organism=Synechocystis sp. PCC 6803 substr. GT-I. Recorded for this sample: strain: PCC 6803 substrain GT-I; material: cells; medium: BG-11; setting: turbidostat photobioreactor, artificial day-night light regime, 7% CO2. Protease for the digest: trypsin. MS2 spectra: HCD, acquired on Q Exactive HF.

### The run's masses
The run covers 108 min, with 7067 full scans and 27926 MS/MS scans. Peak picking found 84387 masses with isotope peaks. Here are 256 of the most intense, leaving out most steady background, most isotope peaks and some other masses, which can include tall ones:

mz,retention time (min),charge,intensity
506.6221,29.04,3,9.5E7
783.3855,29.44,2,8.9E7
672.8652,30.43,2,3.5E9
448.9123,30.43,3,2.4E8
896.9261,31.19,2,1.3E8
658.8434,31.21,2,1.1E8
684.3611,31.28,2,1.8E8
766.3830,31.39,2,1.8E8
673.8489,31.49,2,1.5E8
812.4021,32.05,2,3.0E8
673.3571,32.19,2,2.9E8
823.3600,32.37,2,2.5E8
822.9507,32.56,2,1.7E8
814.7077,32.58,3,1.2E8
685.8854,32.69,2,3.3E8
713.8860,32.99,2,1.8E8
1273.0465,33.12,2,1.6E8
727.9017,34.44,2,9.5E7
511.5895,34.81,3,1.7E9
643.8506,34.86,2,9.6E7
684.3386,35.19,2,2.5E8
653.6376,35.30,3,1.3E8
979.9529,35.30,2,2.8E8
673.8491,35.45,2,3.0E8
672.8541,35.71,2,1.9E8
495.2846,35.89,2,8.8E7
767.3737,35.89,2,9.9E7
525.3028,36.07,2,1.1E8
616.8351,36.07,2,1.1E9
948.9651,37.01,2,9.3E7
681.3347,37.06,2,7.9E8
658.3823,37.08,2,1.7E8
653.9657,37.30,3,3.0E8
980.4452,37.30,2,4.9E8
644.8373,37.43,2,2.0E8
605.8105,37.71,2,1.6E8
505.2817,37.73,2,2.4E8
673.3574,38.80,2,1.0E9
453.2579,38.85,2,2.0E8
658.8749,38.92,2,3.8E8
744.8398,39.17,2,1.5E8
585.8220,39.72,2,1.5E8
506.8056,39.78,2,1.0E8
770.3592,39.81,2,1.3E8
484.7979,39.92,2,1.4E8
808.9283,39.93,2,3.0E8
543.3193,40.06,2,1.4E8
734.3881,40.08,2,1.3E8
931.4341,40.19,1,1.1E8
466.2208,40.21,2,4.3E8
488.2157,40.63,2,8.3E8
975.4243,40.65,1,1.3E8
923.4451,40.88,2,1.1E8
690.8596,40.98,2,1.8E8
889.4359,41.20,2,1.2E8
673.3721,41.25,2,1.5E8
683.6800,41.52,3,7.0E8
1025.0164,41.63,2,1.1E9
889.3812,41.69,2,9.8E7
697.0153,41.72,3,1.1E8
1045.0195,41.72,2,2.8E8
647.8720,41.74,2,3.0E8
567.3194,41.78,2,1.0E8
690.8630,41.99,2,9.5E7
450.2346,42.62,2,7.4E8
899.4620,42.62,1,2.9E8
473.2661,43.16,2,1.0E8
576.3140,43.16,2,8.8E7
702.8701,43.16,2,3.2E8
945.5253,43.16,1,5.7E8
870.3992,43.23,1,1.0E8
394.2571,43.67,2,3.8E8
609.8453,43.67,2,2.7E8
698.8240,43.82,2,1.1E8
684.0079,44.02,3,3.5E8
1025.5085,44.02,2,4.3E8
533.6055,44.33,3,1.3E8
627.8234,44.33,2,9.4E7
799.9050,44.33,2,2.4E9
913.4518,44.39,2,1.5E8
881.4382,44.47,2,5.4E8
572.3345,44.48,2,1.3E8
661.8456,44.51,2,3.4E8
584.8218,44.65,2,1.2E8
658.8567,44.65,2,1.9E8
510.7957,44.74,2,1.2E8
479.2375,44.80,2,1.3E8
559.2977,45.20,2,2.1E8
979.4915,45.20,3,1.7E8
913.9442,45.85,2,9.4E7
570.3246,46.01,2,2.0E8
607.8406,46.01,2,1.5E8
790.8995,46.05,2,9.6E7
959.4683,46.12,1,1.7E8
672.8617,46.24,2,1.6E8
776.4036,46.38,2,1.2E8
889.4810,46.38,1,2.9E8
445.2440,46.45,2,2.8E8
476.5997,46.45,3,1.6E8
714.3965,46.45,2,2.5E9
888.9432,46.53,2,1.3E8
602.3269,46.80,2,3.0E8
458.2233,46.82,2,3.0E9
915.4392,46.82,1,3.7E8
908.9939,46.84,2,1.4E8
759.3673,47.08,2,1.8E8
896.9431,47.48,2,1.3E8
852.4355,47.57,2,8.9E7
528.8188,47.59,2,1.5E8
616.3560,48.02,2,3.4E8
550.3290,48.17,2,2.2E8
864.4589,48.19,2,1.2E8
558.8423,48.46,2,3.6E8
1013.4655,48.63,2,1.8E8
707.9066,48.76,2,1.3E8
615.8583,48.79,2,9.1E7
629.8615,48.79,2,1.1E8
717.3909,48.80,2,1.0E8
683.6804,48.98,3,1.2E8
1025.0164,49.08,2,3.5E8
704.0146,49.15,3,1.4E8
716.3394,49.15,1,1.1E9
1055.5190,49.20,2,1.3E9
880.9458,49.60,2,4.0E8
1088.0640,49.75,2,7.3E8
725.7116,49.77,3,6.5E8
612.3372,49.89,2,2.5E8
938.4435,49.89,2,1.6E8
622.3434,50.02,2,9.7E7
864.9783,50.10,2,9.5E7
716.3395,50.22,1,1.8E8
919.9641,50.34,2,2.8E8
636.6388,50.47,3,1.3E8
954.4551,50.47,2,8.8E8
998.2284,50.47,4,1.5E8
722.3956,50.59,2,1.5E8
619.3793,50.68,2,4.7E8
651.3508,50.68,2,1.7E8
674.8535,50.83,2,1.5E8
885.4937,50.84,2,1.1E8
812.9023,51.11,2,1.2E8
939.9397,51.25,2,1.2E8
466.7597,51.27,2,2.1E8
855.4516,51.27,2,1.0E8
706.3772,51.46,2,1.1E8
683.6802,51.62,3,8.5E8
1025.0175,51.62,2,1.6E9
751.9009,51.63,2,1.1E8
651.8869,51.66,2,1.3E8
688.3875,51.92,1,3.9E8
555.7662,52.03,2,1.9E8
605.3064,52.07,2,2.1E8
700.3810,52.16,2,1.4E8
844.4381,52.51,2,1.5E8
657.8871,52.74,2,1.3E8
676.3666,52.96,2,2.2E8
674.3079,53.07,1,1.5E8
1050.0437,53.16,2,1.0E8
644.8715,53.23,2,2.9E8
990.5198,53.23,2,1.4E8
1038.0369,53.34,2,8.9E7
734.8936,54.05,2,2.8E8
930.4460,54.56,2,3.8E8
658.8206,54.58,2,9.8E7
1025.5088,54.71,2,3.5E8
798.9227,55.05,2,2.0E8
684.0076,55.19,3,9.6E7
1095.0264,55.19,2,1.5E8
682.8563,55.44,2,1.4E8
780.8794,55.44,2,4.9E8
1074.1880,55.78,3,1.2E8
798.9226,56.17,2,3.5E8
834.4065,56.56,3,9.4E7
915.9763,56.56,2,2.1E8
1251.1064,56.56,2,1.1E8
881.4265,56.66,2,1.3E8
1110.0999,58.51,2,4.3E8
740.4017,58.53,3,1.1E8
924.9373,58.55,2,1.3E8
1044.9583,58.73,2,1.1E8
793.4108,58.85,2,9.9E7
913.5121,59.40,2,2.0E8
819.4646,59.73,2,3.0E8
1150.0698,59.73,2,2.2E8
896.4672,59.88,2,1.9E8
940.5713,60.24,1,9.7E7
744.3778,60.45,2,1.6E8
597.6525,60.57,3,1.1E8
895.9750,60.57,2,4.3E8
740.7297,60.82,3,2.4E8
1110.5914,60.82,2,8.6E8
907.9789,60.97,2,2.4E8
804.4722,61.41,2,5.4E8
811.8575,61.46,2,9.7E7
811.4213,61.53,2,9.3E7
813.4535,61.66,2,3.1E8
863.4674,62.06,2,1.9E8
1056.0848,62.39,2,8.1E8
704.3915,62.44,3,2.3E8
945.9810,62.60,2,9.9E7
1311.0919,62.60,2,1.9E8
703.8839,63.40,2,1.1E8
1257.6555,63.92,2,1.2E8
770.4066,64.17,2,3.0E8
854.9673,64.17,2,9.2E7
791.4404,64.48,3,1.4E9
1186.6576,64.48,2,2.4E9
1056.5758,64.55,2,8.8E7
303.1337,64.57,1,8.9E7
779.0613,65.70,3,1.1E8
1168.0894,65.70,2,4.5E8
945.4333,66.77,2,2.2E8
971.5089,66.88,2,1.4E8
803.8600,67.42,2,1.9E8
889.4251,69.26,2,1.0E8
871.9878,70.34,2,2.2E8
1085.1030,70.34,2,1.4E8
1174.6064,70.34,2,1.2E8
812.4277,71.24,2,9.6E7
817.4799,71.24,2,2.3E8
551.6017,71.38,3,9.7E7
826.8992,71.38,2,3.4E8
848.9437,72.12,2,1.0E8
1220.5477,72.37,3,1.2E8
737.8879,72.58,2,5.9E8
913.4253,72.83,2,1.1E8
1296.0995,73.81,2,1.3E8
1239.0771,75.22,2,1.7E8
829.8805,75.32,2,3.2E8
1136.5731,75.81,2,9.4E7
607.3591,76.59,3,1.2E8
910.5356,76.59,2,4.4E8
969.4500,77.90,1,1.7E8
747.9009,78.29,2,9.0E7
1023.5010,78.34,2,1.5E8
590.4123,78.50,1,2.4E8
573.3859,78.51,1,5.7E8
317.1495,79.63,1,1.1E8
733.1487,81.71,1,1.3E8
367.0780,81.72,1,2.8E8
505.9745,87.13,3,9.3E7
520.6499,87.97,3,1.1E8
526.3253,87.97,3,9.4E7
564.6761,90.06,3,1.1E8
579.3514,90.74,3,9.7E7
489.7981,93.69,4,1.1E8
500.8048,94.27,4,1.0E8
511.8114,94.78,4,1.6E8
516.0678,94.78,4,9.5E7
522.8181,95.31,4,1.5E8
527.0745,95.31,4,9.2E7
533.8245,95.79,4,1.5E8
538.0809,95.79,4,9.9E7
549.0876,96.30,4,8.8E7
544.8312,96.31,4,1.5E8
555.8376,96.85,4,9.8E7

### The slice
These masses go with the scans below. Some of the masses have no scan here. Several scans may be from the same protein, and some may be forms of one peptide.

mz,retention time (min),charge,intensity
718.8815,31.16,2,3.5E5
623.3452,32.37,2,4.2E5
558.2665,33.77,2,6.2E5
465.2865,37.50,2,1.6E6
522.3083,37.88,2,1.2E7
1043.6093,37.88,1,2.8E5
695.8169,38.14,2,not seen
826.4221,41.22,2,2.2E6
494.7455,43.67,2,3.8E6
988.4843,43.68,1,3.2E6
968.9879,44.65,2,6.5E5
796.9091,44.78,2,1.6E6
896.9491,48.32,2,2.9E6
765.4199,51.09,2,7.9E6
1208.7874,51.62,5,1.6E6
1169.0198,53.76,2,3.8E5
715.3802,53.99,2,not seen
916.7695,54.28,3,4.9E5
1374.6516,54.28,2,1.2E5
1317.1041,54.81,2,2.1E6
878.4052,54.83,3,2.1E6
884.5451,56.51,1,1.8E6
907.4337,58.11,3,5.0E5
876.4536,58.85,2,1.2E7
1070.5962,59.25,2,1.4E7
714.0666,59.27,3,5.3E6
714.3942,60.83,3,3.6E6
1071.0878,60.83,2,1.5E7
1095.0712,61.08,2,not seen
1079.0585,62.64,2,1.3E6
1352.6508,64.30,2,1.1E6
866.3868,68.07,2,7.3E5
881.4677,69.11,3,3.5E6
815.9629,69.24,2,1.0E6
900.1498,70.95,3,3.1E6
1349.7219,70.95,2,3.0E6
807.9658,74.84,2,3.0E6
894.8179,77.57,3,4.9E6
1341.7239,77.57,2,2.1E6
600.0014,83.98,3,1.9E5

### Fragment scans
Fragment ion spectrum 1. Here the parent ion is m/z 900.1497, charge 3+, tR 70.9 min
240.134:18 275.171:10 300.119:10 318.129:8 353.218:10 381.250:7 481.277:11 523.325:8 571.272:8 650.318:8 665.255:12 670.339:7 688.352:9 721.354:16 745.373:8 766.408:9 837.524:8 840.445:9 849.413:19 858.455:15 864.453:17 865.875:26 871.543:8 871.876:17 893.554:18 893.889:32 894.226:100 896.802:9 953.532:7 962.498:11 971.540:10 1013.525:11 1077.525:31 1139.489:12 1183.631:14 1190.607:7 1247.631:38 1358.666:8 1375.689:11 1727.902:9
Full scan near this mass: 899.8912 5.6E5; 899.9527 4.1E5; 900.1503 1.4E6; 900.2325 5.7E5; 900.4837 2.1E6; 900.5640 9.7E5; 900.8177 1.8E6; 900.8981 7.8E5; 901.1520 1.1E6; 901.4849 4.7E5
Rank 1: TSELSAVGLLPAALQGIDIQAM(ox)LDGAK, 0.99
Explained peaks: 240.134 = PAA internal, 275.171 = y3, 300.119 = b3-H2O, 318.129 = b3, 353.218 = LPAA internal, 381.250 = GLLP internal, 481.277 = PAALQ internal, 571.272 = b6-H2O, 650.318 = y6, 670.339 = b7-H2O, 688.352 = b7, 721.354 = y7, 745.373 = b8, 840.445 = b9-H2O, 849.413 = y8, 858.455 = b9, 864.453 = y17^2, 953.532 = b10-H2O, 962.498 = y9, 971.540 = b10, 1013.525 = y10-CH4SO, 1077.525 = y10, 1183.631 = y12-CH4SO, 1190.607 = y11, 1247.631 = y12, 1358.666 = y13-NH3, 1375.689 = y13, 1727.902 = y17

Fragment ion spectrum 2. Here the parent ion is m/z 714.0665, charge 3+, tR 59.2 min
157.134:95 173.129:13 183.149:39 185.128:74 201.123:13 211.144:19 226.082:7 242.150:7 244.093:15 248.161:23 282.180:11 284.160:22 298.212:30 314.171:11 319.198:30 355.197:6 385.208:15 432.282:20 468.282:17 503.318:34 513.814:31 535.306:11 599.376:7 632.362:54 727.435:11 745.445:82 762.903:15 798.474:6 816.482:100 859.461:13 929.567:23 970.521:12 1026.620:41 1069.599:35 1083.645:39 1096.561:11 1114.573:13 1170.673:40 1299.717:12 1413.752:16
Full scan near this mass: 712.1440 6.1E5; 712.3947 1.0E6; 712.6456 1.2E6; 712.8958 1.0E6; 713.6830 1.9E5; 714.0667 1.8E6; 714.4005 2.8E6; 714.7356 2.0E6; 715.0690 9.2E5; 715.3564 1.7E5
Rank 1: AILSTLQNESGPIALEALATK, 0.99
Explained peaks: 157.134 = a2, 173.129 = LS-CO internal, 183.149 = PI-CO internal, 185.128 = b2, 201.123 = LS internal, 211.144 = PI internal, 226.082 = NE-H2O internal, 242.150 = LQ internal, 244.093 = NE internal, 248.161 = y2, 282.180 = PIA internal, 298.212 = b3, 314.171 = ALE internal, 319.198 = y3, 355.197 = SGPI internal, 385.208 = ALEA internal, 432.282 = y4, 468.282 = b5-H2O, 503.318 = y5, 513.814 = y10^2, 599.376 = b6, 632.362 = y6, 727.435 = b7, 745.445 = y7, 762.903 = y15-NH3^2, 798.474 = y8-H2O, 816.482 = y8, 929.567 = y9, 970.521 = b9, 1026.620 = y10, 1083.645 = y11, 1096.561 = b11-H2O, 1114.573 = b11, 1170.673 = y12, 1299.717 = y13, 1413.752 = y14

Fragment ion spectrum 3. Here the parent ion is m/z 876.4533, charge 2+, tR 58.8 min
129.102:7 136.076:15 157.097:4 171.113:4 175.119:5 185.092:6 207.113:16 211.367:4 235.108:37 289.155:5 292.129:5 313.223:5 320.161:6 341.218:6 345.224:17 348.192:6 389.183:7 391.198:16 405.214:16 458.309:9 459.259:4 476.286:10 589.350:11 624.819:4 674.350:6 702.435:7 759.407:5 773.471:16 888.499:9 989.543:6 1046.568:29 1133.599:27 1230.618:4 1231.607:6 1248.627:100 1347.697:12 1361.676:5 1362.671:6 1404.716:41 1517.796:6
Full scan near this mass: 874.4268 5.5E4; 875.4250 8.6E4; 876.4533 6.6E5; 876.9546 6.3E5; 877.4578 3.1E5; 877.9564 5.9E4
Rank 1: no peptide assigned

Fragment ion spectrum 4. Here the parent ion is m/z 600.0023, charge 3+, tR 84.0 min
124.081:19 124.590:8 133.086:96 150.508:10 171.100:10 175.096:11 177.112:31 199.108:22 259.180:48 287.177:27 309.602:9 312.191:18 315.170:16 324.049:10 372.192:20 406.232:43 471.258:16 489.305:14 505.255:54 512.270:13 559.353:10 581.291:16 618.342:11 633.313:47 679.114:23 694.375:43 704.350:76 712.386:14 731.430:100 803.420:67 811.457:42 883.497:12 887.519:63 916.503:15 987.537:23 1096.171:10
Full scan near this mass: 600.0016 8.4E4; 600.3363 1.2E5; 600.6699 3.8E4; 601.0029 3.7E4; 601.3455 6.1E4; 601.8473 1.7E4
Rank 1: (+26)-TAIAESLVAIVAQGLC(cam)R, 0.65
Explained peaks: 199.108 = b2, 312.191 = b3, 505.255 = y4, 512.270 = b5, 581.291 = b6-H2O, 633.313 = y5, 694.375 = b7-H2O, 704.350 = y6, 712.386 = b7, 803.420 = y7, 811.457 = b8, 916.503 = y8, 987.537 = y9

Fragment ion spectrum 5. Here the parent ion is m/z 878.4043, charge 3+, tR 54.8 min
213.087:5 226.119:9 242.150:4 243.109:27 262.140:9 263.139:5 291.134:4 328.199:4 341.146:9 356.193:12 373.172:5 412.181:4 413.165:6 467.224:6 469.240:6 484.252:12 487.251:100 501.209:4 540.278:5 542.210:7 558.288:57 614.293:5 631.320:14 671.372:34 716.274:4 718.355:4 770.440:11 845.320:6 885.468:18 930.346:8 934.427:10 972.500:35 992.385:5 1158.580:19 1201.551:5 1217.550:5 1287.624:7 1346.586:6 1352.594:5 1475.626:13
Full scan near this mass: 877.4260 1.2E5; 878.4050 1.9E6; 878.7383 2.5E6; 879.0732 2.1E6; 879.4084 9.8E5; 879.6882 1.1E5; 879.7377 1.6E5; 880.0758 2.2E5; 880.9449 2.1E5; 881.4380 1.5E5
Rank 1: GGQLQFSTDPDAEEWSDVIAPQDK, 0.99
Explained peaks: 213.087 = DP internal, 226.119 = PQ internal, 242.150 = QL internal, 243.109 = b3, 262.140 = y2, 328.199 = a4, 341.146 = PQD internal, 356.193 = b4, 373.172 = y3-NH3, 412.181 = APQD internal, 413.165 = PDAE internal, 467.224 = b5-NH3, 469.240 = y4-H2O, 484.252 = b5, 487.251 = y4, 540.278 = y5-H2O, 542.210 = PDAEE internal, 558.288 = y5, 614.293 = b6-NH3, 631.320 = b6, 671.372 = y6, 718.355 = b7, 770.440 = y7, 885.468 = y8, 934.427 = b9, 972.500 = y9, 1158.580 = y10, 1217.550 = b12, 1287.624 = y11, 1346.586 = b13, 1475.626 = b14

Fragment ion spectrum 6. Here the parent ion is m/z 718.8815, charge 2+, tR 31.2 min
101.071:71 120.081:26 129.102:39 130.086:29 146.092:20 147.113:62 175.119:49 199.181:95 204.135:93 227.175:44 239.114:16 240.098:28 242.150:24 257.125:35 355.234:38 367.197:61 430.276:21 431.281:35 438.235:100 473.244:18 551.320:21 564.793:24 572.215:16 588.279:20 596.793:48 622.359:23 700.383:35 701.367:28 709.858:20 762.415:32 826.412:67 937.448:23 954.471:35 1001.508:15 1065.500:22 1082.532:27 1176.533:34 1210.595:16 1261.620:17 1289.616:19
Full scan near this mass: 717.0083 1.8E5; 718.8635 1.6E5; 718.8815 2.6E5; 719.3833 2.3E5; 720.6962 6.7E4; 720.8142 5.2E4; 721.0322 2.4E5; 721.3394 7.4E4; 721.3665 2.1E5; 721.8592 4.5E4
Rank 1: LLQQQGM(ox)AIAYGK, 0.99
Explained peaks: 101.071 = Q immonium, 129.102 = y1-H2O, 130.086 = y1-NH3, 147.113 = y1, 199.181 = a2, 204.135 = y2, 227.175 = b2, 242.150 = LQ internal, 257.125 = QQ internal, 355.234 = b3, 367.197 = y3, 438.235 = y4, 551.320 = y5, 622.359 = y6, 762.415 = y8-CH4SO, 826.412 = y8, 937.448 = y9-NH3, 954.471 = y9, 1065.500 = y10-NH3, 1082.532 = y10, 1210.595 = y11

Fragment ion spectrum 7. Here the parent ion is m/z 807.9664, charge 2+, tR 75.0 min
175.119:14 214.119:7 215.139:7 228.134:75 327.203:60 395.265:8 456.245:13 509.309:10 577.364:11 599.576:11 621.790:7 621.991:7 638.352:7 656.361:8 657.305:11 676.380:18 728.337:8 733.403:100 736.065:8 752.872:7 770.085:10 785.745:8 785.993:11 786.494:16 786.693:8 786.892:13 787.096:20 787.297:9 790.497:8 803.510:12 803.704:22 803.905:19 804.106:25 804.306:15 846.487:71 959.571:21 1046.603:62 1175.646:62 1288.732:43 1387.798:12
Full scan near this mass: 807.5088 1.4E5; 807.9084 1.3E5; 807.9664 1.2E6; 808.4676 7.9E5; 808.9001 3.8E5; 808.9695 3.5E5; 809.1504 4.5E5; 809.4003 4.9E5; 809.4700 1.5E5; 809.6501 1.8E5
Rank 1: INVLESLLGSAMVLR, 0.99
Explained peaks: 175.119 = y1, 214.119 = NV internal, 228.134 = b2, 327.203 = b3, 456.245 = NVLE internal, 638.352 = b6-H2O, 656.361 = b6, 676.380 = y6, 733.403 = y7, 846.487 = y8, 959.571 = y9, 1046.603 = y10, 1175.646 = y11, 1288.732 = y12, 1387.798 = y13

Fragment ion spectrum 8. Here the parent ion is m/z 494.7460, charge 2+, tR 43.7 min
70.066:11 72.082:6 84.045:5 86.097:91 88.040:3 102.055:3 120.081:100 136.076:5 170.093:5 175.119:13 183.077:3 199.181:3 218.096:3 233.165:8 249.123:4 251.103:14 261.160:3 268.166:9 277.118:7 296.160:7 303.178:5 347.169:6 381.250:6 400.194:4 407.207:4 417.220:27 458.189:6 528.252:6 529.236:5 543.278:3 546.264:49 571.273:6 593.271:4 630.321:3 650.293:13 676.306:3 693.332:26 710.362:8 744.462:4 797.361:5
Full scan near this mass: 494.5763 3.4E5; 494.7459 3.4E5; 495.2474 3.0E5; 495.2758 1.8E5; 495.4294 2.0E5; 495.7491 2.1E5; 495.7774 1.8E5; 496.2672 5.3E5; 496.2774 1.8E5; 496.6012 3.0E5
Rank 1: (pyro)-QALFENQR, 0.99
Explained peaks: 84.045 = a1, 86.097 = L/I immonium, 102.055 = E immonium, 120.081 = F immonium, 175.119 = y1, 183.077 = b2, 233.165 = LF-CO internal, 249.123 = FE-CO internal, 261.160 = LF internal, 268.166 = a3, 277.118 = FE internal, 296.160 = b3, 303.178 = y2, 347.169 = y5^2, 400.194 = y3-NH3, 417.220 = y3, 528.252 = y4-H2O, 529.236 = y4-NH3, 546.264 = y4, 676.306 = y5-NH3, 693.332 = y5
Likely interfering peptide: SPSGEIIFGGETMR, charge 3, m/z 494.24; its peaks: 407.207 = y3, 458.189 = b5, 571.273 = b6, 593.271 = y5, 650.293 = y6, 797.361 = y7

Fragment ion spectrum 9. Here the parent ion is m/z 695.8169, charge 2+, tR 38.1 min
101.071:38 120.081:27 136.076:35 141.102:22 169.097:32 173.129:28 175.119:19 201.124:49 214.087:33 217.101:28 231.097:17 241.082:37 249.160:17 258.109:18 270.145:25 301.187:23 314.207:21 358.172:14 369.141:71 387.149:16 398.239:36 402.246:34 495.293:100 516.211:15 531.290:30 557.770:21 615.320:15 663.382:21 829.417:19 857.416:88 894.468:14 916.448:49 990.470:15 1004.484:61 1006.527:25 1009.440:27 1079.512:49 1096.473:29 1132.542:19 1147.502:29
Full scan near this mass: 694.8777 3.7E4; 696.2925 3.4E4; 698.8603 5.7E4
Rank 1: EEQFYYEGGIR, 0.99
Explained peaks: 101.071 = Q immonium, 120.081 = F immonium, 136.076 = Y immonium, 175.119 = y1, 231.097 = a2, 241.082 = b2-H2O, 369.141 = b3-H2O, 387.149 = b3, 402.246 = y4, 516.211 = b4-H2O, 531.290 = y5, 557.770 = y9-H2O^2, 857.416 = y7, 1004.484 = y8, 1132.542 = y9

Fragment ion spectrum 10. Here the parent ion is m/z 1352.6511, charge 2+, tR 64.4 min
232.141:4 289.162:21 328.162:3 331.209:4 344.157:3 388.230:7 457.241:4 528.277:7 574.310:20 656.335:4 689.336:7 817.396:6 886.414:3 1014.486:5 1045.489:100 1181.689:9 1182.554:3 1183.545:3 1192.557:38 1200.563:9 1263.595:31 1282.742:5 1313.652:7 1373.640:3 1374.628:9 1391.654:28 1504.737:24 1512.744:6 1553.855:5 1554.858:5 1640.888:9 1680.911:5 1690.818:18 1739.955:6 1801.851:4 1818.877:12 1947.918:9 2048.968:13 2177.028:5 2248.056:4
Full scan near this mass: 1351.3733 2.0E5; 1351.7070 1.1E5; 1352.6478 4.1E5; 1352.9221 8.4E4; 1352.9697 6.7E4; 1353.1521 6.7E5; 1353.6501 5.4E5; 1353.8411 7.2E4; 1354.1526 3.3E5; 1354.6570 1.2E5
Rank 1: LSQQAQTEQWLQAFPMQDWVGGR, 0.99
Explained peaks: 232.141 = y2, 289.162 = y3, 328.162 = QQA internal, 344.157 = SQQ internal, 388.230 = y4, 457.241 = b4, 528.277 = b5, 574.310 = y5, 656.335 = b6, 689.336 = y6, 817.396 = y7, 1014.486 = b9, 1045.489 = y9, 1182.554 = b10-H2O, 1183.545 = b10-NH3, 1192.557 = y10, 1200.563 = b10, 1263.595 = y11, 1313.652 = b11, 1373.640 = y12-H2O, 1374.628 = y12-NH3, 1391.654 = y12, 1504.737 = y13, 1512.744 = b13, 1690.818 = y14, 1801.851 = y15-NH3, 1818.877 = y15, 1947.918 = y16, 2048.968 = y17, 2177.028 = y18, 2248.056 = y19

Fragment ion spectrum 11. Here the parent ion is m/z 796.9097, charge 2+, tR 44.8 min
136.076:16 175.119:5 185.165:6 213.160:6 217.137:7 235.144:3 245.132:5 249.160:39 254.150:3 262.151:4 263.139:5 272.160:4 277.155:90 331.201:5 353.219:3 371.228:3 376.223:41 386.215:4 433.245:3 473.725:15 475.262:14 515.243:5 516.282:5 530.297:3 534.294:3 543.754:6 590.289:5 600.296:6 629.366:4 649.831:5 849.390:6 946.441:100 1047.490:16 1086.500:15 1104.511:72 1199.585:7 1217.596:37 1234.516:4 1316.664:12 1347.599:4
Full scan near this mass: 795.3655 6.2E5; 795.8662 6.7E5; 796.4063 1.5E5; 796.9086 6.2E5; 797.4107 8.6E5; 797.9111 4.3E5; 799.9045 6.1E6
Rank 1: LYVLGTPC(cam)VDNVSR, 0.99
Explained peaks: 136.076 = Y immonium, 175.119 = y1, 185.165 = VL-CO internal, 213.160 = VL internal, 235.144 = YV-CO internal, 249.160 = a2, 254.150 = LGT-H2O internal, 262.151 = y2, 263.139 = YV internal, 272.160 = LGT internal, 277.155 = b2, 371.228 = VLGT internal, 376.223 = b3, 433.245 = YVLG internal, 473.725 = y8^2, 475.262 = y4, 515.243 = y9-H2O^2, 543.754 = y10-H2O^2, 590.289 = y5, 600.296 = y11-H2O^2, 629.366 = b6-H2O, 649.831 = y12-H2O^2, 849.390 = y7, 946.441 = y8, 1047.490 = y9, 1086.500 = y10-H2O, 1104.511 = y10, 1199.585 = y11-H2O, 1217.596 = y11, 1316.664 = y12

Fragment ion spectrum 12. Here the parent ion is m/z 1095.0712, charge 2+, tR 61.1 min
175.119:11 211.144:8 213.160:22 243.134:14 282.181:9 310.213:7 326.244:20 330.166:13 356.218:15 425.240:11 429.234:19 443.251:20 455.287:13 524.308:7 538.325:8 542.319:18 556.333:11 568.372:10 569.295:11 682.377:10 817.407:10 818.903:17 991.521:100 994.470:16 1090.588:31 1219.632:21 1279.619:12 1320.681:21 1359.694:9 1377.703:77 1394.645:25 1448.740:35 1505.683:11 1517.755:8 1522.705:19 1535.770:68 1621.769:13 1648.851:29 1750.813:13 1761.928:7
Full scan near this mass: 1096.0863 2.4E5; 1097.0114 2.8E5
Rank 1: LVLIEVQN(deam)GEYLGEDDIIR, 0.99
Explained peaks: 175.119 = y1, 213.160 = b2, 326.244 = b3, 356.218 = LIE internal, 455.287 = VLIE internal, 568.372 = b5, 817.407 = y7, 1279.619 = y11, 1394.645 = y12, 1505.683 = y13-NH3, 1522.705 = y13, 1621.769 = y14, 1750.813 = y15

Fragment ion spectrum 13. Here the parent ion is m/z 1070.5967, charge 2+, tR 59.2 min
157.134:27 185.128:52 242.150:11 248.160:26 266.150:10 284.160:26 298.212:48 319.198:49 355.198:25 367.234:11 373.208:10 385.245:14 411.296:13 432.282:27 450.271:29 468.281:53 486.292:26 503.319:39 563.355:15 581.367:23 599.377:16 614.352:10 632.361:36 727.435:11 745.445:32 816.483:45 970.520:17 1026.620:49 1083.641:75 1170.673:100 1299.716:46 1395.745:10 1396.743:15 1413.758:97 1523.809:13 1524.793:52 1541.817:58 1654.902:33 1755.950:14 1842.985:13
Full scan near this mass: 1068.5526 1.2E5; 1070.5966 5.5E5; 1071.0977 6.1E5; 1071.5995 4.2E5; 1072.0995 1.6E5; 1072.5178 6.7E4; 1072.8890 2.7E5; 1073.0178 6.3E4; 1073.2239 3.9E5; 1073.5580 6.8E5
Same neutral mass as scan 2, at another charge and at about the same time. Shared peaks include scan 2's y6, y7, y8, y10, y11, y12, y13 and y14.
Rank 1: AILSTLQNESGPIALEALATK, 0.99
Explained peaks: 157.134 = a2, 185.128 = b2, 242.150 = LQ internal, 248.160 = y2, 298.212 = b3, 319.198 = y3, 355.198 = SGPI internal, 367.234 = b4-H2O, 385.245 = b4, 432.282 = y4, 468.281 = b5-H2O, 486.292 = b5, 503.319 = y5, 581.367 = b6-H2O, 599.377 = b6, 614.352 = y6-H2O, 632.361 = y6, 727.435 = b7, 745.445 = y7, 816.483 = y8, 970.520 = b9, 1026.620 = y10, 1083.641 = y11, 1170.673 = y12, 1299.716 = y13, 1395.745 = b14, 1396.743 = y14-NH3, 1413.758 = y14, 1523.809 = y15-H2O, 1524.793 = y15-NH3, 1541.817 = y15, 1654.902 = y16, 1755.950 = y17, 1842.985 = y18

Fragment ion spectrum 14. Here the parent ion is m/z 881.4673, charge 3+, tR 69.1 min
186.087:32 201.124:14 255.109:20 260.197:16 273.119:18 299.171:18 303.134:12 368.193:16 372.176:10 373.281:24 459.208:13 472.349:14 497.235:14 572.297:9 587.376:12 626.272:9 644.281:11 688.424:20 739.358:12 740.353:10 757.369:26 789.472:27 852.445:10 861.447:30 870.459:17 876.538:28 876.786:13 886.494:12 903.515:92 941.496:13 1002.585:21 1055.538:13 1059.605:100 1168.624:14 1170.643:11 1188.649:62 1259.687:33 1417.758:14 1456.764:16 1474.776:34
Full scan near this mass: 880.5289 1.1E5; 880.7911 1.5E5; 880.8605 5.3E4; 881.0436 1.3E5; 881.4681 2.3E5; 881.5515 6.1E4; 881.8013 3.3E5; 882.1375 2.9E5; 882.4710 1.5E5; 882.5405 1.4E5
Rank 1: GQSLEEILANLGGTAEGVNTTDVLIK, 0.99
Explained peaks: 186.087 = b2, 201.124 = SL internal, 255.109 = b3-H2O, 260.197 = y2, 273.119 = b3, 299.171 = LAN internal, 368.193 = b4-H2O, 372.176 = LEE internal, 373.281 = y3, 459.208 = SLEE internal, 472.349 = y4, 497.235 = b5-H2O, 587.376 = y5, 688.424 = y6, 739.358 = b7-H2O, 740.353 = b7-NH3, 757.369 = b7, 789.472 = y7, 852.445 = b8-H2O, 870.459 = b8, 886.494 = y8-NH3, 903.515 = y8, 941.496 = b9, 1002.585 = y9, 1055.538 = b10, 1059.605 = y10, 1168.624 = b11, 1170.643 = y11-H2O, 1188.649 = y11, 1259.687 = y12, 1417.758 = y14, 1456.764 = y15-H2O, 1474.776 = y15

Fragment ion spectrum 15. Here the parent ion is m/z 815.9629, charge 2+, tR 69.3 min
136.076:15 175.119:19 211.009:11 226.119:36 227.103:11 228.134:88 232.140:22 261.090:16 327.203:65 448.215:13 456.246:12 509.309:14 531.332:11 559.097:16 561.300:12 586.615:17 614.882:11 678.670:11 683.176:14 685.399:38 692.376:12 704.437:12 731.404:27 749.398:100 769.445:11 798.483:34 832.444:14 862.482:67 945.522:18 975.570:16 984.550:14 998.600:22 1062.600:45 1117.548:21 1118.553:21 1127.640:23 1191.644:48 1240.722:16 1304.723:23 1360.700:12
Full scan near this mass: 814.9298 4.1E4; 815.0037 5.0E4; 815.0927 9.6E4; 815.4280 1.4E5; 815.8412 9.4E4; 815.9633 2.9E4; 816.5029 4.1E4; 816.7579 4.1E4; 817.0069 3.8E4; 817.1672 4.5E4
Compared with scan 7, the neutral mass is about 15.99 Da heavier. Recurring here: scan 7's b2, b3 and y1. Moved by the same mass: that scan's y6 to 692.376, y7 to 749.398, y8 to 862.482, y9 to 975.570, y10 to 1062.600.
Rank 1: INVLESLLGSAM(ox)VLR, 0.99
Explained peaks: 175.119 = y1, 228.134 = b2, 327.203 = b3, 456.246 = NVLE internal, 685.399 = y7-CH4SO, 692.376 = y6, 749.398 = y7, 769.445 = b7, 798.483 = y8-CH4SO, 862.482 = y8, 975.570 = y9, 998.600 = y10-CH4SO, 1062.600 = y10, 1127.640 = y11-CH4SO, 1191.644 = y11, 1240.722 = y12-CH4SO, 1304.723 = y12

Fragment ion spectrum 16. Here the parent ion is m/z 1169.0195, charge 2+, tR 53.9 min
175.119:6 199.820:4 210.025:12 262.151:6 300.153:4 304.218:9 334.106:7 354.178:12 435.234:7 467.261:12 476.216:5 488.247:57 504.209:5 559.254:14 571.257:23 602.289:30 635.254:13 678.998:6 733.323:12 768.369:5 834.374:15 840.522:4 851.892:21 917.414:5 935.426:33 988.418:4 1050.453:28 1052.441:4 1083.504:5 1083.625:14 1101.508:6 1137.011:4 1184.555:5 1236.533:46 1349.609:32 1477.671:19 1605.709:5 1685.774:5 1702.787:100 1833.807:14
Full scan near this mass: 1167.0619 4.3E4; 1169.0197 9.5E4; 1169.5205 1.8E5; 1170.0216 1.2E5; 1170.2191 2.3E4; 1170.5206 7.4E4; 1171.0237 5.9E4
Rank 1: GLGEM(ox)MPQQLWDTTMNPESR, 0.98
Explained peaks: 175.119 = y1, 262.151 = y2, 300.153 = LGE internal, 334.106 = GEM(ox) internal, 354.178 = PQQ internal, 467.261 = PQQL internal, 476.216 = a5, 488.247 = y4, 504.209 = b5, 571.257 = b6-CH4SO, 602.289 = y5, 635.254 = b6, 733.323 = y6, 768.369 = PQQLWD internal, 834.374 = y7, 851.892 = y14^2, 917.414 = y15^2, 935.426 = y8, 988.418 = b9, 1050.453 = y9, 1083.504 = b10-H2O, 1101.508 = b10, 1137.011 = precursor-CH4SO^2, 1236.533 = y10, 1349.609 = y11, 1477.671 = y12, 1605.709 = y13, 1685.774 = y14-NH3, 1702.787 = y14, 1833.807 = y15

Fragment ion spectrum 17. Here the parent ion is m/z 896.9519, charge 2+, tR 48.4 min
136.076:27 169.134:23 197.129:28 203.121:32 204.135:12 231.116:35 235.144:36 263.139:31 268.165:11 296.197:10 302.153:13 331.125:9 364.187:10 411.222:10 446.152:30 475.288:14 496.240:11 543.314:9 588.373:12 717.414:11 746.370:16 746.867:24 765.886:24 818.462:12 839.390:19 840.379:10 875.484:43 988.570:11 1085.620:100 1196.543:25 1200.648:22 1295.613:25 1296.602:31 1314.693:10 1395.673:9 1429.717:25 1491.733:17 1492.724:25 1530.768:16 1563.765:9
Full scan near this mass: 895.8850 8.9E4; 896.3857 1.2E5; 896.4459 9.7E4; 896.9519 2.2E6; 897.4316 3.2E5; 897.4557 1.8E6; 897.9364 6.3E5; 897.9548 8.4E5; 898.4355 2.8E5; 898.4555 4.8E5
Rank 1: VYTN(deam)NDPLGTELGGTLK, 0.95
Explained peaks: 136.076 = Y immonium, 235.144 = a2, 263.139 = b2, 268.165 = PLG internal, 331.125 = TN(deam)N internal, 364.187 = b3, 446.152 = TN(deam)ND internal, 475.288 = y5, 543.314 = y11^2, 588.373 = y6, 717.414 = y7, 765.886 = y15^2, 818.462 = y8, 875.484 = y9, 988.570 = y10, 1085.620 = y11, 1200.648 = y12, 1314.693 = y13, 1429.717 = y14, 1530.768 = y15

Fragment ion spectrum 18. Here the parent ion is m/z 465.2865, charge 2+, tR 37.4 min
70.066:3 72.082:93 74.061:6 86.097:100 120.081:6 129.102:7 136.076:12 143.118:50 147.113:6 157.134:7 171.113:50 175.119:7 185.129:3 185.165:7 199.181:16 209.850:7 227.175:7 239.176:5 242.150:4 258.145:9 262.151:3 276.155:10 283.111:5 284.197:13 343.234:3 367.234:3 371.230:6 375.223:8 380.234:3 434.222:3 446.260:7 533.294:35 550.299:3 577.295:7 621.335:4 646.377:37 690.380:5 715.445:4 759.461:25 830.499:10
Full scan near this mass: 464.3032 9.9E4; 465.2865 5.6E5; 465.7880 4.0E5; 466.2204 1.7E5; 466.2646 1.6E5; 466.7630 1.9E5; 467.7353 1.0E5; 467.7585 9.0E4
Rank 1: VAILSAVEK, 0.99
Explained peaks: 72.082 = V immonium, 86.097 = L/I immonium, 129.102 = y1-H2O, 143.118 = a2, 147.113 = y1, 157.134 = AI-CO internal, 171.113 = b2, 185.129 = AI internal, 199.181 = IL-CO internal, 227.175 = IL internal, 258.145 = y2-H2O, 276.155 = y2, 284.197 = b3, 371.230 = y7-H2O^2, 375.223 = y3, 380.234 = y7^2, 446.260 = y4, 533.294 = y5, 646.377 = y6, 759.461 = y7, 830.499 = y8

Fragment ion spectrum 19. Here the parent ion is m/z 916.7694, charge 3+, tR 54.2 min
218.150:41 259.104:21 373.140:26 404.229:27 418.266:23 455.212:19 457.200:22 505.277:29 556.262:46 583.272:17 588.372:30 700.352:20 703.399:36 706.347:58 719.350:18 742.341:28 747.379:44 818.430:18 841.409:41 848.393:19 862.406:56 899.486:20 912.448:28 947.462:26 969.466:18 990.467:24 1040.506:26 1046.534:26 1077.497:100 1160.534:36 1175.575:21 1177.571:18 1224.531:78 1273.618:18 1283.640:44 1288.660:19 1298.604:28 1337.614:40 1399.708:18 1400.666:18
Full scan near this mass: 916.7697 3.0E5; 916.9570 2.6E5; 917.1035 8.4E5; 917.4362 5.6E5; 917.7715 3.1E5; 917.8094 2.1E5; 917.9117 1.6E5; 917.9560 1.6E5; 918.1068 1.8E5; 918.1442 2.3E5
Rank 1: TPEEVWVAGASGNLLM(ox)SQDGGQTWAK, 0.99
Explained peaks: 218.150 = y2, 259.104 = SGN internal, 404.229 = y3, 455.212 = PEEV internal, 505.277 = y4, 556.262 = b5, 742.341 = b6, 747.379 = y7, 841.409 = b7, 862.406 = y8, 912.448 = b8, 969.466 = b9, 990.467 = y9, 1040.506 = b10, 1077.497 = y10, 1160.534 = y11-CH4SO, 1224.531 = y11, 1273.618 = y12-CH4SO, 1298.604 = b13, 1337.614 = y12

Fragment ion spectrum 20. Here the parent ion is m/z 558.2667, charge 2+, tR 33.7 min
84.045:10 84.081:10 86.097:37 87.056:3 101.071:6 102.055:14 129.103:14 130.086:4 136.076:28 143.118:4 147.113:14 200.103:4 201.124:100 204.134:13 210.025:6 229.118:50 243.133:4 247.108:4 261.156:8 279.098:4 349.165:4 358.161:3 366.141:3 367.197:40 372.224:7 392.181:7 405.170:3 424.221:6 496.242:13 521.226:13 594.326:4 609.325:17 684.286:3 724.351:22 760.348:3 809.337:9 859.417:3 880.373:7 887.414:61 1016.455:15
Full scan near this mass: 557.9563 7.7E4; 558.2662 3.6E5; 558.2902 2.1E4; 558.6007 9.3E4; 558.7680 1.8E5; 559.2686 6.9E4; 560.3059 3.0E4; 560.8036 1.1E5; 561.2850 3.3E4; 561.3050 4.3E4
Rank 1: VEYDLEYGK, 0.99
Explained peaks: 84.045 = E-H2O immonium, 84.081 = K-NH3 immonium, 86.097 = L/I immonium, 102.055 = E immonium, 129.103 = y1-H2O, 130.086 = y1-NH3, 136.076 = Y immonium, 147.113 = y1, 201.124 = a2, 204.134 = y2, 229.118 = b2, 243.133 = LE internal, 279.098 = YD internal, 358.161 = DLE internal, 367.197 = y3, 392.181 = b3, 496.242 = y4, 521.226 = EYDL internal, 609.325 = y5, 724.351 = y6, 887.414 = y7, 1016.455 = y8

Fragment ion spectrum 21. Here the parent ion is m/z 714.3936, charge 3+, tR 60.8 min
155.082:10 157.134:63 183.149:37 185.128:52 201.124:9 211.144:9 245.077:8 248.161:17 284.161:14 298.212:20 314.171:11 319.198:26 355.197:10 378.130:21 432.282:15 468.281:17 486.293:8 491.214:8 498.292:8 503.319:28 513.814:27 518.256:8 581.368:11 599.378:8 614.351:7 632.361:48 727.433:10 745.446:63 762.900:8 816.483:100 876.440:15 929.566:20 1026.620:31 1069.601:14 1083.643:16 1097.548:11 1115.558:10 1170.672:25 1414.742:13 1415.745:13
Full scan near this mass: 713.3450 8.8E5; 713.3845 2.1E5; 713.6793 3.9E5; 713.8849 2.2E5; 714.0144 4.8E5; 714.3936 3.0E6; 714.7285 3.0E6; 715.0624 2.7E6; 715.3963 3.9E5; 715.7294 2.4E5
Relative to scan 13, the neutral mass is about 0.98 Da heavier. Recurring here: scan 13's y4, y5, y6, y7, y8, y10, y11 and y12. Moved by the same mass: that scan's y14 to 1414.742.
Rank 1: AILSTLQN(deam)ESGPIALEALATK, 0.95
Explained peaks: 155.082 = GP internal, 157.134 = a2, 183.149 = PI-CO internal, 185.128 = b2, 201.124 = LS internal, 211.144 = PI internal, 245.077 = N(deam)E internal, 248.161 = y2, 298.212 = b3, 314.171 = ALE internal, 319.198 = y3, 355.197 = SGPI internal, 432.282 = y4, 468.281 = b5-H2O, 486.293 = b5, 503.319 = y5, 513.814 = y10^2, 581.368 = b6-H2O, 599.378 = b6, 614.351 = y6-H2O, 632.361 = y6, 727.433 = b7, 745.446 = y7, 762.900 = y15-H2O^2, 816.483 = y8, 929.566 = y9, 1026.620 = y10, 1083.643 = y11, 1097.548 = b11-H2O, 1115.558 = b11, 1170.672 = y12, 1414.742 = y14, 1415.745 = y14+i

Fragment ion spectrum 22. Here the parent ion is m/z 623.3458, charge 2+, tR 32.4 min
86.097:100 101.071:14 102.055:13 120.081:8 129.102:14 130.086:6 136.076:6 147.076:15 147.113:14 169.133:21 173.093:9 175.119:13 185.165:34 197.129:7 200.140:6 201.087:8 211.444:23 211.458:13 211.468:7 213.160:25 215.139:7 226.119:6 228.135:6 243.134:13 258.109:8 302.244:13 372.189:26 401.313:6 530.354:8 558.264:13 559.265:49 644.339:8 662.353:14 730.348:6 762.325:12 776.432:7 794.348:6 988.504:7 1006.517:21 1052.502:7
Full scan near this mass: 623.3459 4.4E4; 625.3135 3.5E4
Rank 1: IVEQYKLPQQ, 0.90
Explained peaks: 86.097 = L/I immonium, 101.071 = Q immonium, 102.055 = E immonium, 136.076 = Y immonium, 147.076 = y1, 185.165 = a2, 213.160 = b2, 258.109 = y2-NH3, 372.189 = y3, 776.432 = y6

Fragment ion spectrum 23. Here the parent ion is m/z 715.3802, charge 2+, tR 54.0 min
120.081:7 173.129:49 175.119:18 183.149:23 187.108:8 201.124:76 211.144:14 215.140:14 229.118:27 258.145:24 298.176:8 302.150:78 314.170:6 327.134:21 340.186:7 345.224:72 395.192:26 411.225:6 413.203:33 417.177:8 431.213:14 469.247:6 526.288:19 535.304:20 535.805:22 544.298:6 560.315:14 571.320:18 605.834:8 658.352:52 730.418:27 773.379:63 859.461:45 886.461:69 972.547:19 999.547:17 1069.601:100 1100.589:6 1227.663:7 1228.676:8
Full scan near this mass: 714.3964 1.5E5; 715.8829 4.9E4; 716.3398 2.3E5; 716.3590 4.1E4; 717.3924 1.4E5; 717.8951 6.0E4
Rank 1: DITTLLN(deam)SPEGLR, 0.99
Explained peaks: 175.119 = y1, 201.124 = a2, 215.140 = IT internal, 229.118 = b2, 345.224 = y3, 413.203 = b4-H2O, 431.213 = b4, 526.288 = b5-H2O, 544.298 = b5, 571.320 = y5, 658.352 = y6, 773.379 = y7, 886.461 = y8, 999.547 = y9, 1100.589 = y10

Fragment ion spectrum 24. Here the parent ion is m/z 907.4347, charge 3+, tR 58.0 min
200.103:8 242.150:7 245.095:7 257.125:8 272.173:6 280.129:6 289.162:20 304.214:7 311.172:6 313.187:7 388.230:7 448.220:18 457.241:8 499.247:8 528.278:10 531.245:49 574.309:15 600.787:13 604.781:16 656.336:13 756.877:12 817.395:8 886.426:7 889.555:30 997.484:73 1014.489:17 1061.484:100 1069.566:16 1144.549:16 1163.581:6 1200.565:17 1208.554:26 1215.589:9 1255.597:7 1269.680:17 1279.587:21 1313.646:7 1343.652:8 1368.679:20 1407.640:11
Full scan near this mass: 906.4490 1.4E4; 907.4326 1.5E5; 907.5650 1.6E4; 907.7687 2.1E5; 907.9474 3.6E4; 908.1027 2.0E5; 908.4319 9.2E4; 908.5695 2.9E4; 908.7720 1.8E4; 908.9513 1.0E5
Compared with scan 10, the neutral mass is about 15.99 Da heavier. Recurring here: that scan's b6, b9, b10, b11, y3, y4, y5 and y7. Shifted by that mass: that scan's y9 to 1061.484, y10 to 1208.554, y11 to 1279.587, y12 to 1407.640.
Rank 1: LSQQAQTEQWLQAFPM(ox)QDWVGGR, 0.99
Explained peaks: 200.103 = QA internal, 242.150 = LQ internal, 245.095 = PM(ox) internal, 257.125 = QQ internal, 289.162 = y3, 311.172 = b3-H2O, 313.187 = LQA internal, 388.230 = y4, 457.241 = b4, 499.247 = y9-CH4SO^2, 528.278 = b5, 531.245 = y9^2, 574.309 = y5, 604.781 = y10^2, 656.336 = b6, 817.395 = y7, 886.426 = b8, 997.484 = y9-CH4SO, 1014.489 = b9, 1061.484 = y9, 1144.549 = y10-CH4SO, 1200.565 = b10, 1208.554 = y10, 1215.589 = y11-CH4SO, 1279.587 = y11, 1313.646 = b11, 1343.652 = y12-CH4SO, 1407.640 = y12

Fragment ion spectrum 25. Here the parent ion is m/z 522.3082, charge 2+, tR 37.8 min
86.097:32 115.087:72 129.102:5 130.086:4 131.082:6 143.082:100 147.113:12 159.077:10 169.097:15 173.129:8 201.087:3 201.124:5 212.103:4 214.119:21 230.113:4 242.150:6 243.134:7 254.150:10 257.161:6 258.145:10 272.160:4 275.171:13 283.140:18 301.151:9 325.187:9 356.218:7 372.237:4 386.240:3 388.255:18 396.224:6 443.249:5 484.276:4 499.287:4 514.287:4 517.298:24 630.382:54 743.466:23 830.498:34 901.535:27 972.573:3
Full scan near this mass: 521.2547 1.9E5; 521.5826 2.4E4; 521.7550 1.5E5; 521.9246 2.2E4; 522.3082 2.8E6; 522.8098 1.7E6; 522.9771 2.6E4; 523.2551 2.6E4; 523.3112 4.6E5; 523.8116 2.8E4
Rank 1: AAASILELQK, 0.99
Explained peaks: 86.097 = L/I immonium, 115.087 = a2, 129.102 = y1-H2O, 130.086 = y1-NH3, 131.082 = AS-CO internal, 143.082 = b2, 147.113 = y1, 159.077 = AS internal, 173.129 = SI-CO internal, 201.124 = SI internal, 212.103 = AAS-H2O internal, 214.119 = b3, 230.113 = AAS internal, 242.150 = LQ internal, 243.134 = LE internal, 254.150 = ASI-H2O internal, 257.161 = y2-H2O, 258.145 = y2-NH3, 272.160 = ASI internal, 275.171 = y2, 283.140 = b4-H2O, 301.151 = b4, 356.218 = ILE internal, 372.237 = y6^2, 388.255 = y3, 396.224 = b5-H2O, 443.249 = SILE internal, 484.276 = LELQ internal, 499.287 = y4-H2O, 517.298 = y4, 630.382 = y5, 743.466 = y6, 830.498 = y7, 901.535 = y8, 972.573 = y9

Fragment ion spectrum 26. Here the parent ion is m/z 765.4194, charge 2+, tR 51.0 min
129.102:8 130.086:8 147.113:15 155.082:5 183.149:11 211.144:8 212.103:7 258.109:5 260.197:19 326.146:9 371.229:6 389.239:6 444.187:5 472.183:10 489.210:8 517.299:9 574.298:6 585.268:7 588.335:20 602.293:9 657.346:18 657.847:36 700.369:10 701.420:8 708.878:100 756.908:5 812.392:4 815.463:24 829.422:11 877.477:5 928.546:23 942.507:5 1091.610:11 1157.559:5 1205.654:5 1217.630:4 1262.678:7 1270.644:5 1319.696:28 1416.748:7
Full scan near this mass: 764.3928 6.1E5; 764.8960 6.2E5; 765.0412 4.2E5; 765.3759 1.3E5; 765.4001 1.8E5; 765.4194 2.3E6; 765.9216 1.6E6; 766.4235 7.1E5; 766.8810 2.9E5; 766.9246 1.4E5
Rank 1: IPGGNYLNIAQELK, 0.99
Explained peaks: 129.102 = y1-H2O, 130.086 = y1-NH3, 147.113 = y1, 155.082 = PG internal, 183.149 = a2, 211.144 = b2, 212.103 = PGG internal, 258.109 = QE internal, 260.197 = y2, 326.146 = PGGN internal, 371.229 = y3-H2O, 389.239 = y3, 489.210 = PGGNY internal, 517.299 = y4, 574.298 = a6, 585.268 = b6-NH3, 588.335 = y5, 602.293 = b6, 700.369 = y13-NH3^2, 701.420 = y6, 708.878 = y13^2, 756.908 = precursor-NH3^2, 812.392 = b8-NH3, 815.463 = y7, 829.422 = b8, 928.546 = y8, 942.507 = b9, 1091.610 = y9, 1205.654 = y10, 1262.678 = y11, 1270.644 = b12, 1319.696 = y12, 1416.748 = y13

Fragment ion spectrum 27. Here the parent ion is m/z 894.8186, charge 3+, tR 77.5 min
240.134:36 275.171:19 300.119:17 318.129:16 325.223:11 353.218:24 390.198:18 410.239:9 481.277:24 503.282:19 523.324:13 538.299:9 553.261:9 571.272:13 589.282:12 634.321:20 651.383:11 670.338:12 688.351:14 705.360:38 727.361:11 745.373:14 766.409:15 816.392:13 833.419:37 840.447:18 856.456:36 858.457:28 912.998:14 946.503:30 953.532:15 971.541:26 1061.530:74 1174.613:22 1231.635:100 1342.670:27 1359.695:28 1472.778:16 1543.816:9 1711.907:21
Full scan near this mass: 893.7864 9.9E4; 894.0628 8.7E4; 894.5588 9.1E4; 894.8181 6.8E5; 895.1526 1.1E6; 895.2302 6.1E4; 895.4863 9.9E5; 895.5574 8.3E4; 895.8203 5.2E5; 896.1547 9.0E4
Against scan 1, the neutral mass is about 15.99 Da lighter. Shared peaks include that scan's b3, b7, b8, b9, b10 and y3. Shifted by that mass: that scan's y6 to 634.321, y7 to 705.360, y8 to 833.419, y9 to 946.503, y10 to 1061.530.
Rank 1: TSELSAVGLLPAALQGIDIQAMLDGAK, 0.99
Explained peaks: 240.134 = PAA internal, 275.171 = y3, 300.119 = b3-H2O, 318.129 = b3, 353.218 = LPAA internal, 390.198 = y4, 481.277 = PAALQ internal, 503.282 = y5, 538.299 = PAALQG internal, 571.272 = b6-H2O, 589.282 = b6, 634.321 = y6, 670.338 = b7-H2O, 688.351 = b7, 705.360 = y7, 727.361 = b8-H2O, 745.373 = b8, 816.392 = y8-NH3, 833.419 = y8, 840.447 = b9-H2O, 856.456 = y17^2, 858.457 = b9, 912.998 = y18^2, 946.503 = y9, 953.532 = b10-H2O, 971.541 = b10, 1061.530 = y10, 1174.613 = y11, 1231.635 = y12, 1342.670 = y13-NH3, 1359.695 = y13, 1472.778 = y14, 1543.816 = y15, 1711.907 = y17

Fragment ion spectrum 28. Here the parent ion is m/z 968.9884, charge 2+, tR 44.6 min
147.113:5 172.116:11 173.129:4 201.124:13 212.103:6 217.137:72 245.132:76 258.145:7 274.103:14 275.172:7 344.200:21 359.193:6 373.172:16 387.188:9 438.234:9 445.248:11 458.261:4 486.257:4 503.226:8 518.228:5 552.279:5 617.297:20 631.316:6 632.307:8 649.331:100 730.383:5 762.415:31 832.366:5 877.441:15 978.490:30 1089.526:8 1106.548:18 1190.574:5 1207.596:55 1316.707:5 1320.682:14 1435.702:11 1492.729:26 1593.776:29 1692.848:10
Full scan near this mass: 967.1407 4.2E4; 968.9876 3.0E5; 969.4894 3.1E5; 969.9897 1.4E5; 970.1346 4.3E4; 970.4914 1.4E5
Rank 1: MIVTGDITQTDLPNYQK, 0.99
Explained peaks: 147.113 = y1, 173.129 = VT-CO internal, 201.124 = VT internal, 212.103 = PN internal, 217.137 = a2, 245.132 = b2, 258.145 = y2-NH3, 274.103 = TGD internal, 275.172 = y2, 344.200 = b3, 373.172 = VTGD internal, 387.188 = TGDI internal, 438.234 = y3, 445.248 = b4, 503.226 = PNYQ internal, 552.279 = y4, 617.297 = b6, 632.307 = y5-NH3, 649.331 = y5, 730.383 = b7, 762.415 = y6, 877.441 = y7, 978.490 = y8, 1089.526 = y9-NH3, 1106.548 = y9, 1190.574 = y10-NH3, 1207.596 = y10, 1320.682 = y11, 1435.702 = y12, 1492.729 = y13, 1593.776 = y14, 1692.848 = y15

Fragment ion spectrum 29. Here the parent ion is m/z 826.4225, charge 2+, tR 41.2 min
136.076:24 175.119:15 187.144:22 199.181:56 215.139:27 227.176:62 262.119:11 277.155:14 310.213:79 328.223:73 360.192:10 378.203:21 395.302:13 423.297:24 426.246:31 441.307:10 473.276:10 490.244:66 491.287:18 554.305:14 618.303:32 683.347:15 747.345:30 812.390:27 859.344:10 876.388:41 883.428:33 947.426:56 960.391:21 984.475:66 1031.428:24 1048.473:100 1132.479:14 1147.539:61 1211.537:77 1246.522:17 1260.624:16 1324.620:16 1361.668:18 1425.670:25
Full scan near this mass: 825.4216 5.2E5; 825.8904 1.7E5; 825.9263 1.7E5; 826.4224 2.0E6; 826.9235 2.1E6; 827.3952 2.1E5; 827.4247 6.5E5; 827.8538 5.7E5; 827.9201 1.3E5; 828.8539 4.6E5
Rank 1: ILTLYTAEEQPAM(ox)R, 0.99
Explained peaks: 136.076 = Y immonium, 175.119 = y1, 187.144 = LT-CO internal, 199.181 = a2, 215.139 = LT internal, 227.176 = b2, 277.155 = LY internal, 310.213 = b3-H2O, 328.223 = b3, 360.192 = TLY-H2O internal, 378.203 = TLY internal, 423.297 = b4-H2O, 426.246 = y4-CH4SO, 441.307 = b4, 490.244 = y4, 491.287 = LTLY internal, 554.305 = y5-CH4SO, 618.303 = y5, 683.347 = y6-CH4SO, 747.345 = y6, 812.390 = y7-CH4SO, 876.388 = y7, 883.428 = y8-CH4SO, 947.426 = y8, 984.475 = y9-CH4SO, 1048.473 = y9, 1147.539 = y10-CH4SO, 1211.537 = y10, 1260.624 = y11-CH4SO, 1324.620 = y11, 1361.668 = y12-CH4SO, 1425.670 = y12

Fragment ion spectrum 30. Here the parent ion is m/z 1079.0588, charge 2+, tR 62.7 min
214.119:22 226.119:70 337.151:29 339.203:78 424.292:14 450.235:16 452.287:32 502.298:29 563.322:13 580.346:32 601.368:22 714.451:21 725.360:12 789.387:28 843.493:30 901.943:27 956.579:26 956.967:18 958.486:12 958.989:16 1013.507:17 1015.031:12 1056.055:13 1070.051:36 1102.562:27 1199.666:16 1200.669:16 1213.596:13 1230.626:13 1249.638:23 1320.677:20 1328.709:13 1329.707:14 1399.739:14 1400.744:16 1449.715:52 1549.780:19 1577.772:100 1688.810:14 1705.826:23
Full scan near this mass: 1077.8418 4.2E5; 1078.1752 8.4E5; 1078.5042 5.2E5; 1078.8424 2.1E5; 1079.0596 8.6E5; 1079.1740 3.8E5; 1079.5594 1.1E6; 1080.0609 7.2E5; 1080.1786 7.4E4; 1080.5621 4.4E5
Rank 1: no peptide assigned

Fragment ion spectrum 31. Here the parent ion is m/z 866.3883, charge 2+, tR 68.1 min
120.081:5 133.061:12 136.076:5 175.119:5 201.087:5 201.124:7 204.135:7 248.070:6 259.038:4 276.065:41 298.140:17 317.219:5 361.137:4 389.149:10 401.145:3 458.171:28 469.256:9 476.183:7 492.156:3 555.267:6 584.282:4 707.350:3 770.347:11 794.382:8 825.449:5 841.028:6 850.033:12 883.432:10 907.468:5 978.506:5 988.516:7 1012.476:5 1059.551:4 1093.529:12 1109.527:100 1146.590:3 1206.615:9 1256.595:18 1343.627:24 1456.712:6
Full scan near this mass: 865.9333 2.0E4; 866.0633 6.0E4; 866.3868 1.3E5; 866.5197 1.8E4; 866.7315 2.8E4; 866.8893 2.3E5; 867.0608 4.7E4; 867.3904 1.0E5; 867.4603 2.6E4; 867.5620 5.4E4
Rank 1: DC(cam)LSFPELGEDFFR, 0.99
Explained peaks: 120.081 = F immonium, 175.119 = y1, 201.124 = LS internal, 248.070 = a2, 276.065 = b2, 389.149 = b3, 458.171 = b4-H2O, 469.256 = y3, 476.183 = b4, 555.267 = y9^2, 584.282 = y4, 770.347 = y6, 883.432 = y7, 1012.476 = y8, 1109.527 = y9, 1256.595 = y10, 1343.627 = y11, 1456.712 = y12
Likely interfering peptide: EVASGLM(ox)SSDDAAEASAYFDFVIGK, charge 3, m/z 866.06; its peaks: 204.135 = y2, 317.219 = y3, 825.449 = y7, 988.516 = y8, 1059.551 = y9, 1146.590 = y10

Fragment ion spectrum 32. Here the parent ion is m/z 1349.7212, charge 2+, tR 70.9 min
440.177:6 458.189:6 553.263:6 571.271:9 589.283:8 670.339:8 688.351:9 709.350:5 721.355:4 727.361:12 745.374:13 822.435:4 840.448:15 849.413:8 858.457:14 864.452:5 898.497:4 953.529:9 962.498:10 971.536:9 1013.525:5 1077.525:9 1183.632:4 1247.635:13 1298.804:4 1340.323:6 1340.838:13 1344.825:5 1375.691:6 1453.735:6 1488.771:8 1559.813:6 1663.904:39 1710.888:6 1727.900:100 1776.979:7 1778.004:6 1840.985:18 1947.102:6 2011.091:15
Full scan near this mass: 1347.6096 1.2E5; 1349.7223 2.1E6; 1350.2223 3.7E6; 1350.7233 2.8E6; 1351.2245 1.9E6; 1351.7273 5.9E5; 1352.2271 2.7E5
Same neutral mass as scan 1, in a different charge state and at about the same time. Shared peaks include that scan's y7, y8, y9, y10, y12, y13, y17 and y17^2.
Rank 1: TSELSAVGLLPAALQGIDIQAM(ox)LDGAK, 0.99
Explained peaks: 571.271 = b6-H2O, 589.283 = b6, 670.339 = b7-H2O, 688.351 = b7, 721.355 = y7, 727.361 = b8-H2O, 745.374 = b8, 840.448 = b9-H2O, 849.413 = y8, 858.457 = b9, 864.452 = y17^2, 898.497 = y9-CH4SO, 953.529 = b10-H2O, 962.498 = y9, 971.536 = b10, 1013.525 = y10-CH4SO, 1077.525 = y10, 1183.632 = y12-CH4SO, 1247.635 = y12, 1375.691 = y13, 1488.771 = y14, 1559.813 = y15, 1663.904 = y17-CH4SO, 1710.888 = y17-NH3, 1727.900 = y17, 1776.979 = y18-CH4SO, 1840.985 = y18, 1947.102 = y20-CH4SO, 2011.091 = y20

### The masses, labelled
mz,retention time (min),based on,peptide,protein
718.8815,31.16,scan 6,LLQQQGM(ox)AIAYGK,slr0039
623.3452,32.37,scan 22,IVEQYKLPQQ,Slr1923 protein (P74473)
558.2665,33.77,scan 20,VEYDLEYGK,apt
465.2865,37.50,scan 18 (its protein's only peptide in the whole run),VAILSAVEK,Fibrillin (P73219) (rests on one peptide)
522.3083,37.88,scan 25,AAASILELQK,pgi
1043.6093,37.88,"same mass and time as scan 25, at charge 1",AAASILELQK,pgi
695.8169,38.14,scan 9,EEQFYYEGGIR,gyrB
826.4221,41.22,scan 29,ILTLYTAEEQPAM(ox)R,pilT
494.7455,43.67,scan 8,(pyro)-QALFENQR,pgi
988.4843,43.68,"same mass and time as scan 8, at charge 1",(pyro)-QALFENQR,pgi
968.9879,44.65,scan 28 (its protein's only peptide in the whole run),MIVTGDITQTDLPNYQK,slr2047 (rests on one peptide)
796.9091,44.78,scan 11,LYVLGTPC(cam)VDNVSR,Slr1923 protein (P74473)
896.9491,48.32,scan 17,VYTN(deam)NDPLGTELGGTLK,gpsA
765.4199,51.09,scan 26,IPGGNYLNIAQELK,gst1
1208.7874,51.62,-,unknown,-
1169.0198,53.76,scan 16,GLGEM(ox)MPQQLWDTTMNPESR,gyrB
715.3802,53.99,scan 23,DITTLLN(deam)SPEGLR,apt
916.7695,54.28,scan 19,TPEEVWVAGASGNLLM(ox)SQDGGQTWAK,ycf48
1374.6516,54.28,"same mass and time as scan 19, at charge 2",TPEEVWVAGASGNLLM(ox)SQDGGQTWAK,ycf48
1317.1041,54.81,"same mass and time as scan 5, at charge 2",GGQLQFSTDPDAEEWSDVIAPQDK,ycf48
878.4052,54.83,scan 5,GGQLQFSTDPDAEEWSDVIAPQDK,ycf48
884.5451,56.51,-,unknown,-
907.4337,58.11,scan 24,LSQQAQTEQWLQAFPM(ox)QDWVGGR,pgi
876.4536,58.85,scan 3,unknown,-
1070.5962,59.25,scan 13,AILSTLQNESGPIALEALATK,pgi
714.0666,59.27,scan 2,AILSTLQNESGPIALEALATK,pgi
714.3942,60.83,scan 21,AILSTLQN(deam)ESGPIALEALATK,pgi
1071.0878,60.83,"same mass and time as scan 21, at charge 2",AILSTLQN(deam)ESGPIALEALATK,pgi
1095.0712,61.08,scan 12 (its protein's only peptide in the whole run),LVLIEVQN(deam)GEYLGEDDIIR,rfbM (rests on one peptide)
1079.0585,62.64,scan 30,unknown,-
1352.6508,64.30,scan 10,LSQQAQTEQWLQAFPMQDWVGGR,pgi
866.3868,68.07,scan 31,DC(cam)LSFPELGEDFFR,hisC
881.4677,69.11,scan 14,GQSLEEILANLGGTAEGVNTTDVLIK,gpsA
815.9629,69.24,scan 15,INVLESLLGSAM(ox)VLR,pilT
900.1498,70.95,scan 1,TSELSAVGLLPAALQGIDIQAM(ox)LDGAK,pgi
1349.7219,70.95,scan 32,TSELSAVGLLPAALQGIDIQAM(ox)LDGAK,pgi
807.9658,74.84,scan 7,INVLESLLGSAMVLR,pilT
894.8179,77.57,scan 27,TSELSAVGLLPAALQGIDIQAMLDGAK,pgi
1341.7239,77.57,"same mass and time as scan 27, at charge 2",TSELSAVGLLPAALQGIDIQAMLDGAK,pgi
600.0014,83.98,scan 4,(+26)-TAIAESLVAIVAQGLC(cam)R (uncertain),"pilT, if the peptide is right"

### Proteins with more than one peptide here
- Scans 1, 2, 8, 10, 13, 21, 24, 25, 27 and 32: 5 peptides of Glucose-6-phosphate isomerase (pgi, P52983). These scans cover residues 218-267, 403-410 and 459-489 of its 531 residues.
- Scans 5 and 19: 2 peptides of Photosystem II assembly lipoprotein Ycf48 (ycf48, P73069). These scans cover residues 238-261 and 273-298 of its 342 residues.
- Scans 7, 15 and 29: 2 peptides of Twitching mobility protein (pilT, P74349). These scans cover residues 159-173 and 316-329 of its 428 residues. Scan 4 may belong here too.
- Scans 9 and 16: 2 peptides of DNA gyrase subunit B (gyrB, P77966). These scans cover residues 218-228 and 1013-1032 of its 1078 residues.
- Scans 11 and 22: 2 peptides of Slr1923 protein (slr1923, P74473). These scans cover residues 188-201 and 389-398 of its 398 residues.
- Scans 14 and 17: 2 peptides of Glycerol-3-phosphate dehydrogenase [NAD(P)+] (gpsA, P73033). These scans cover residues 155-171 and 246-271 of its 317 residues.
- Scans 20 and 23: 2 peptides of Adenine phosphoribosyltransferase (apt, P73935). These scans cover residues 22-34 and 92-100 of its 172 residues.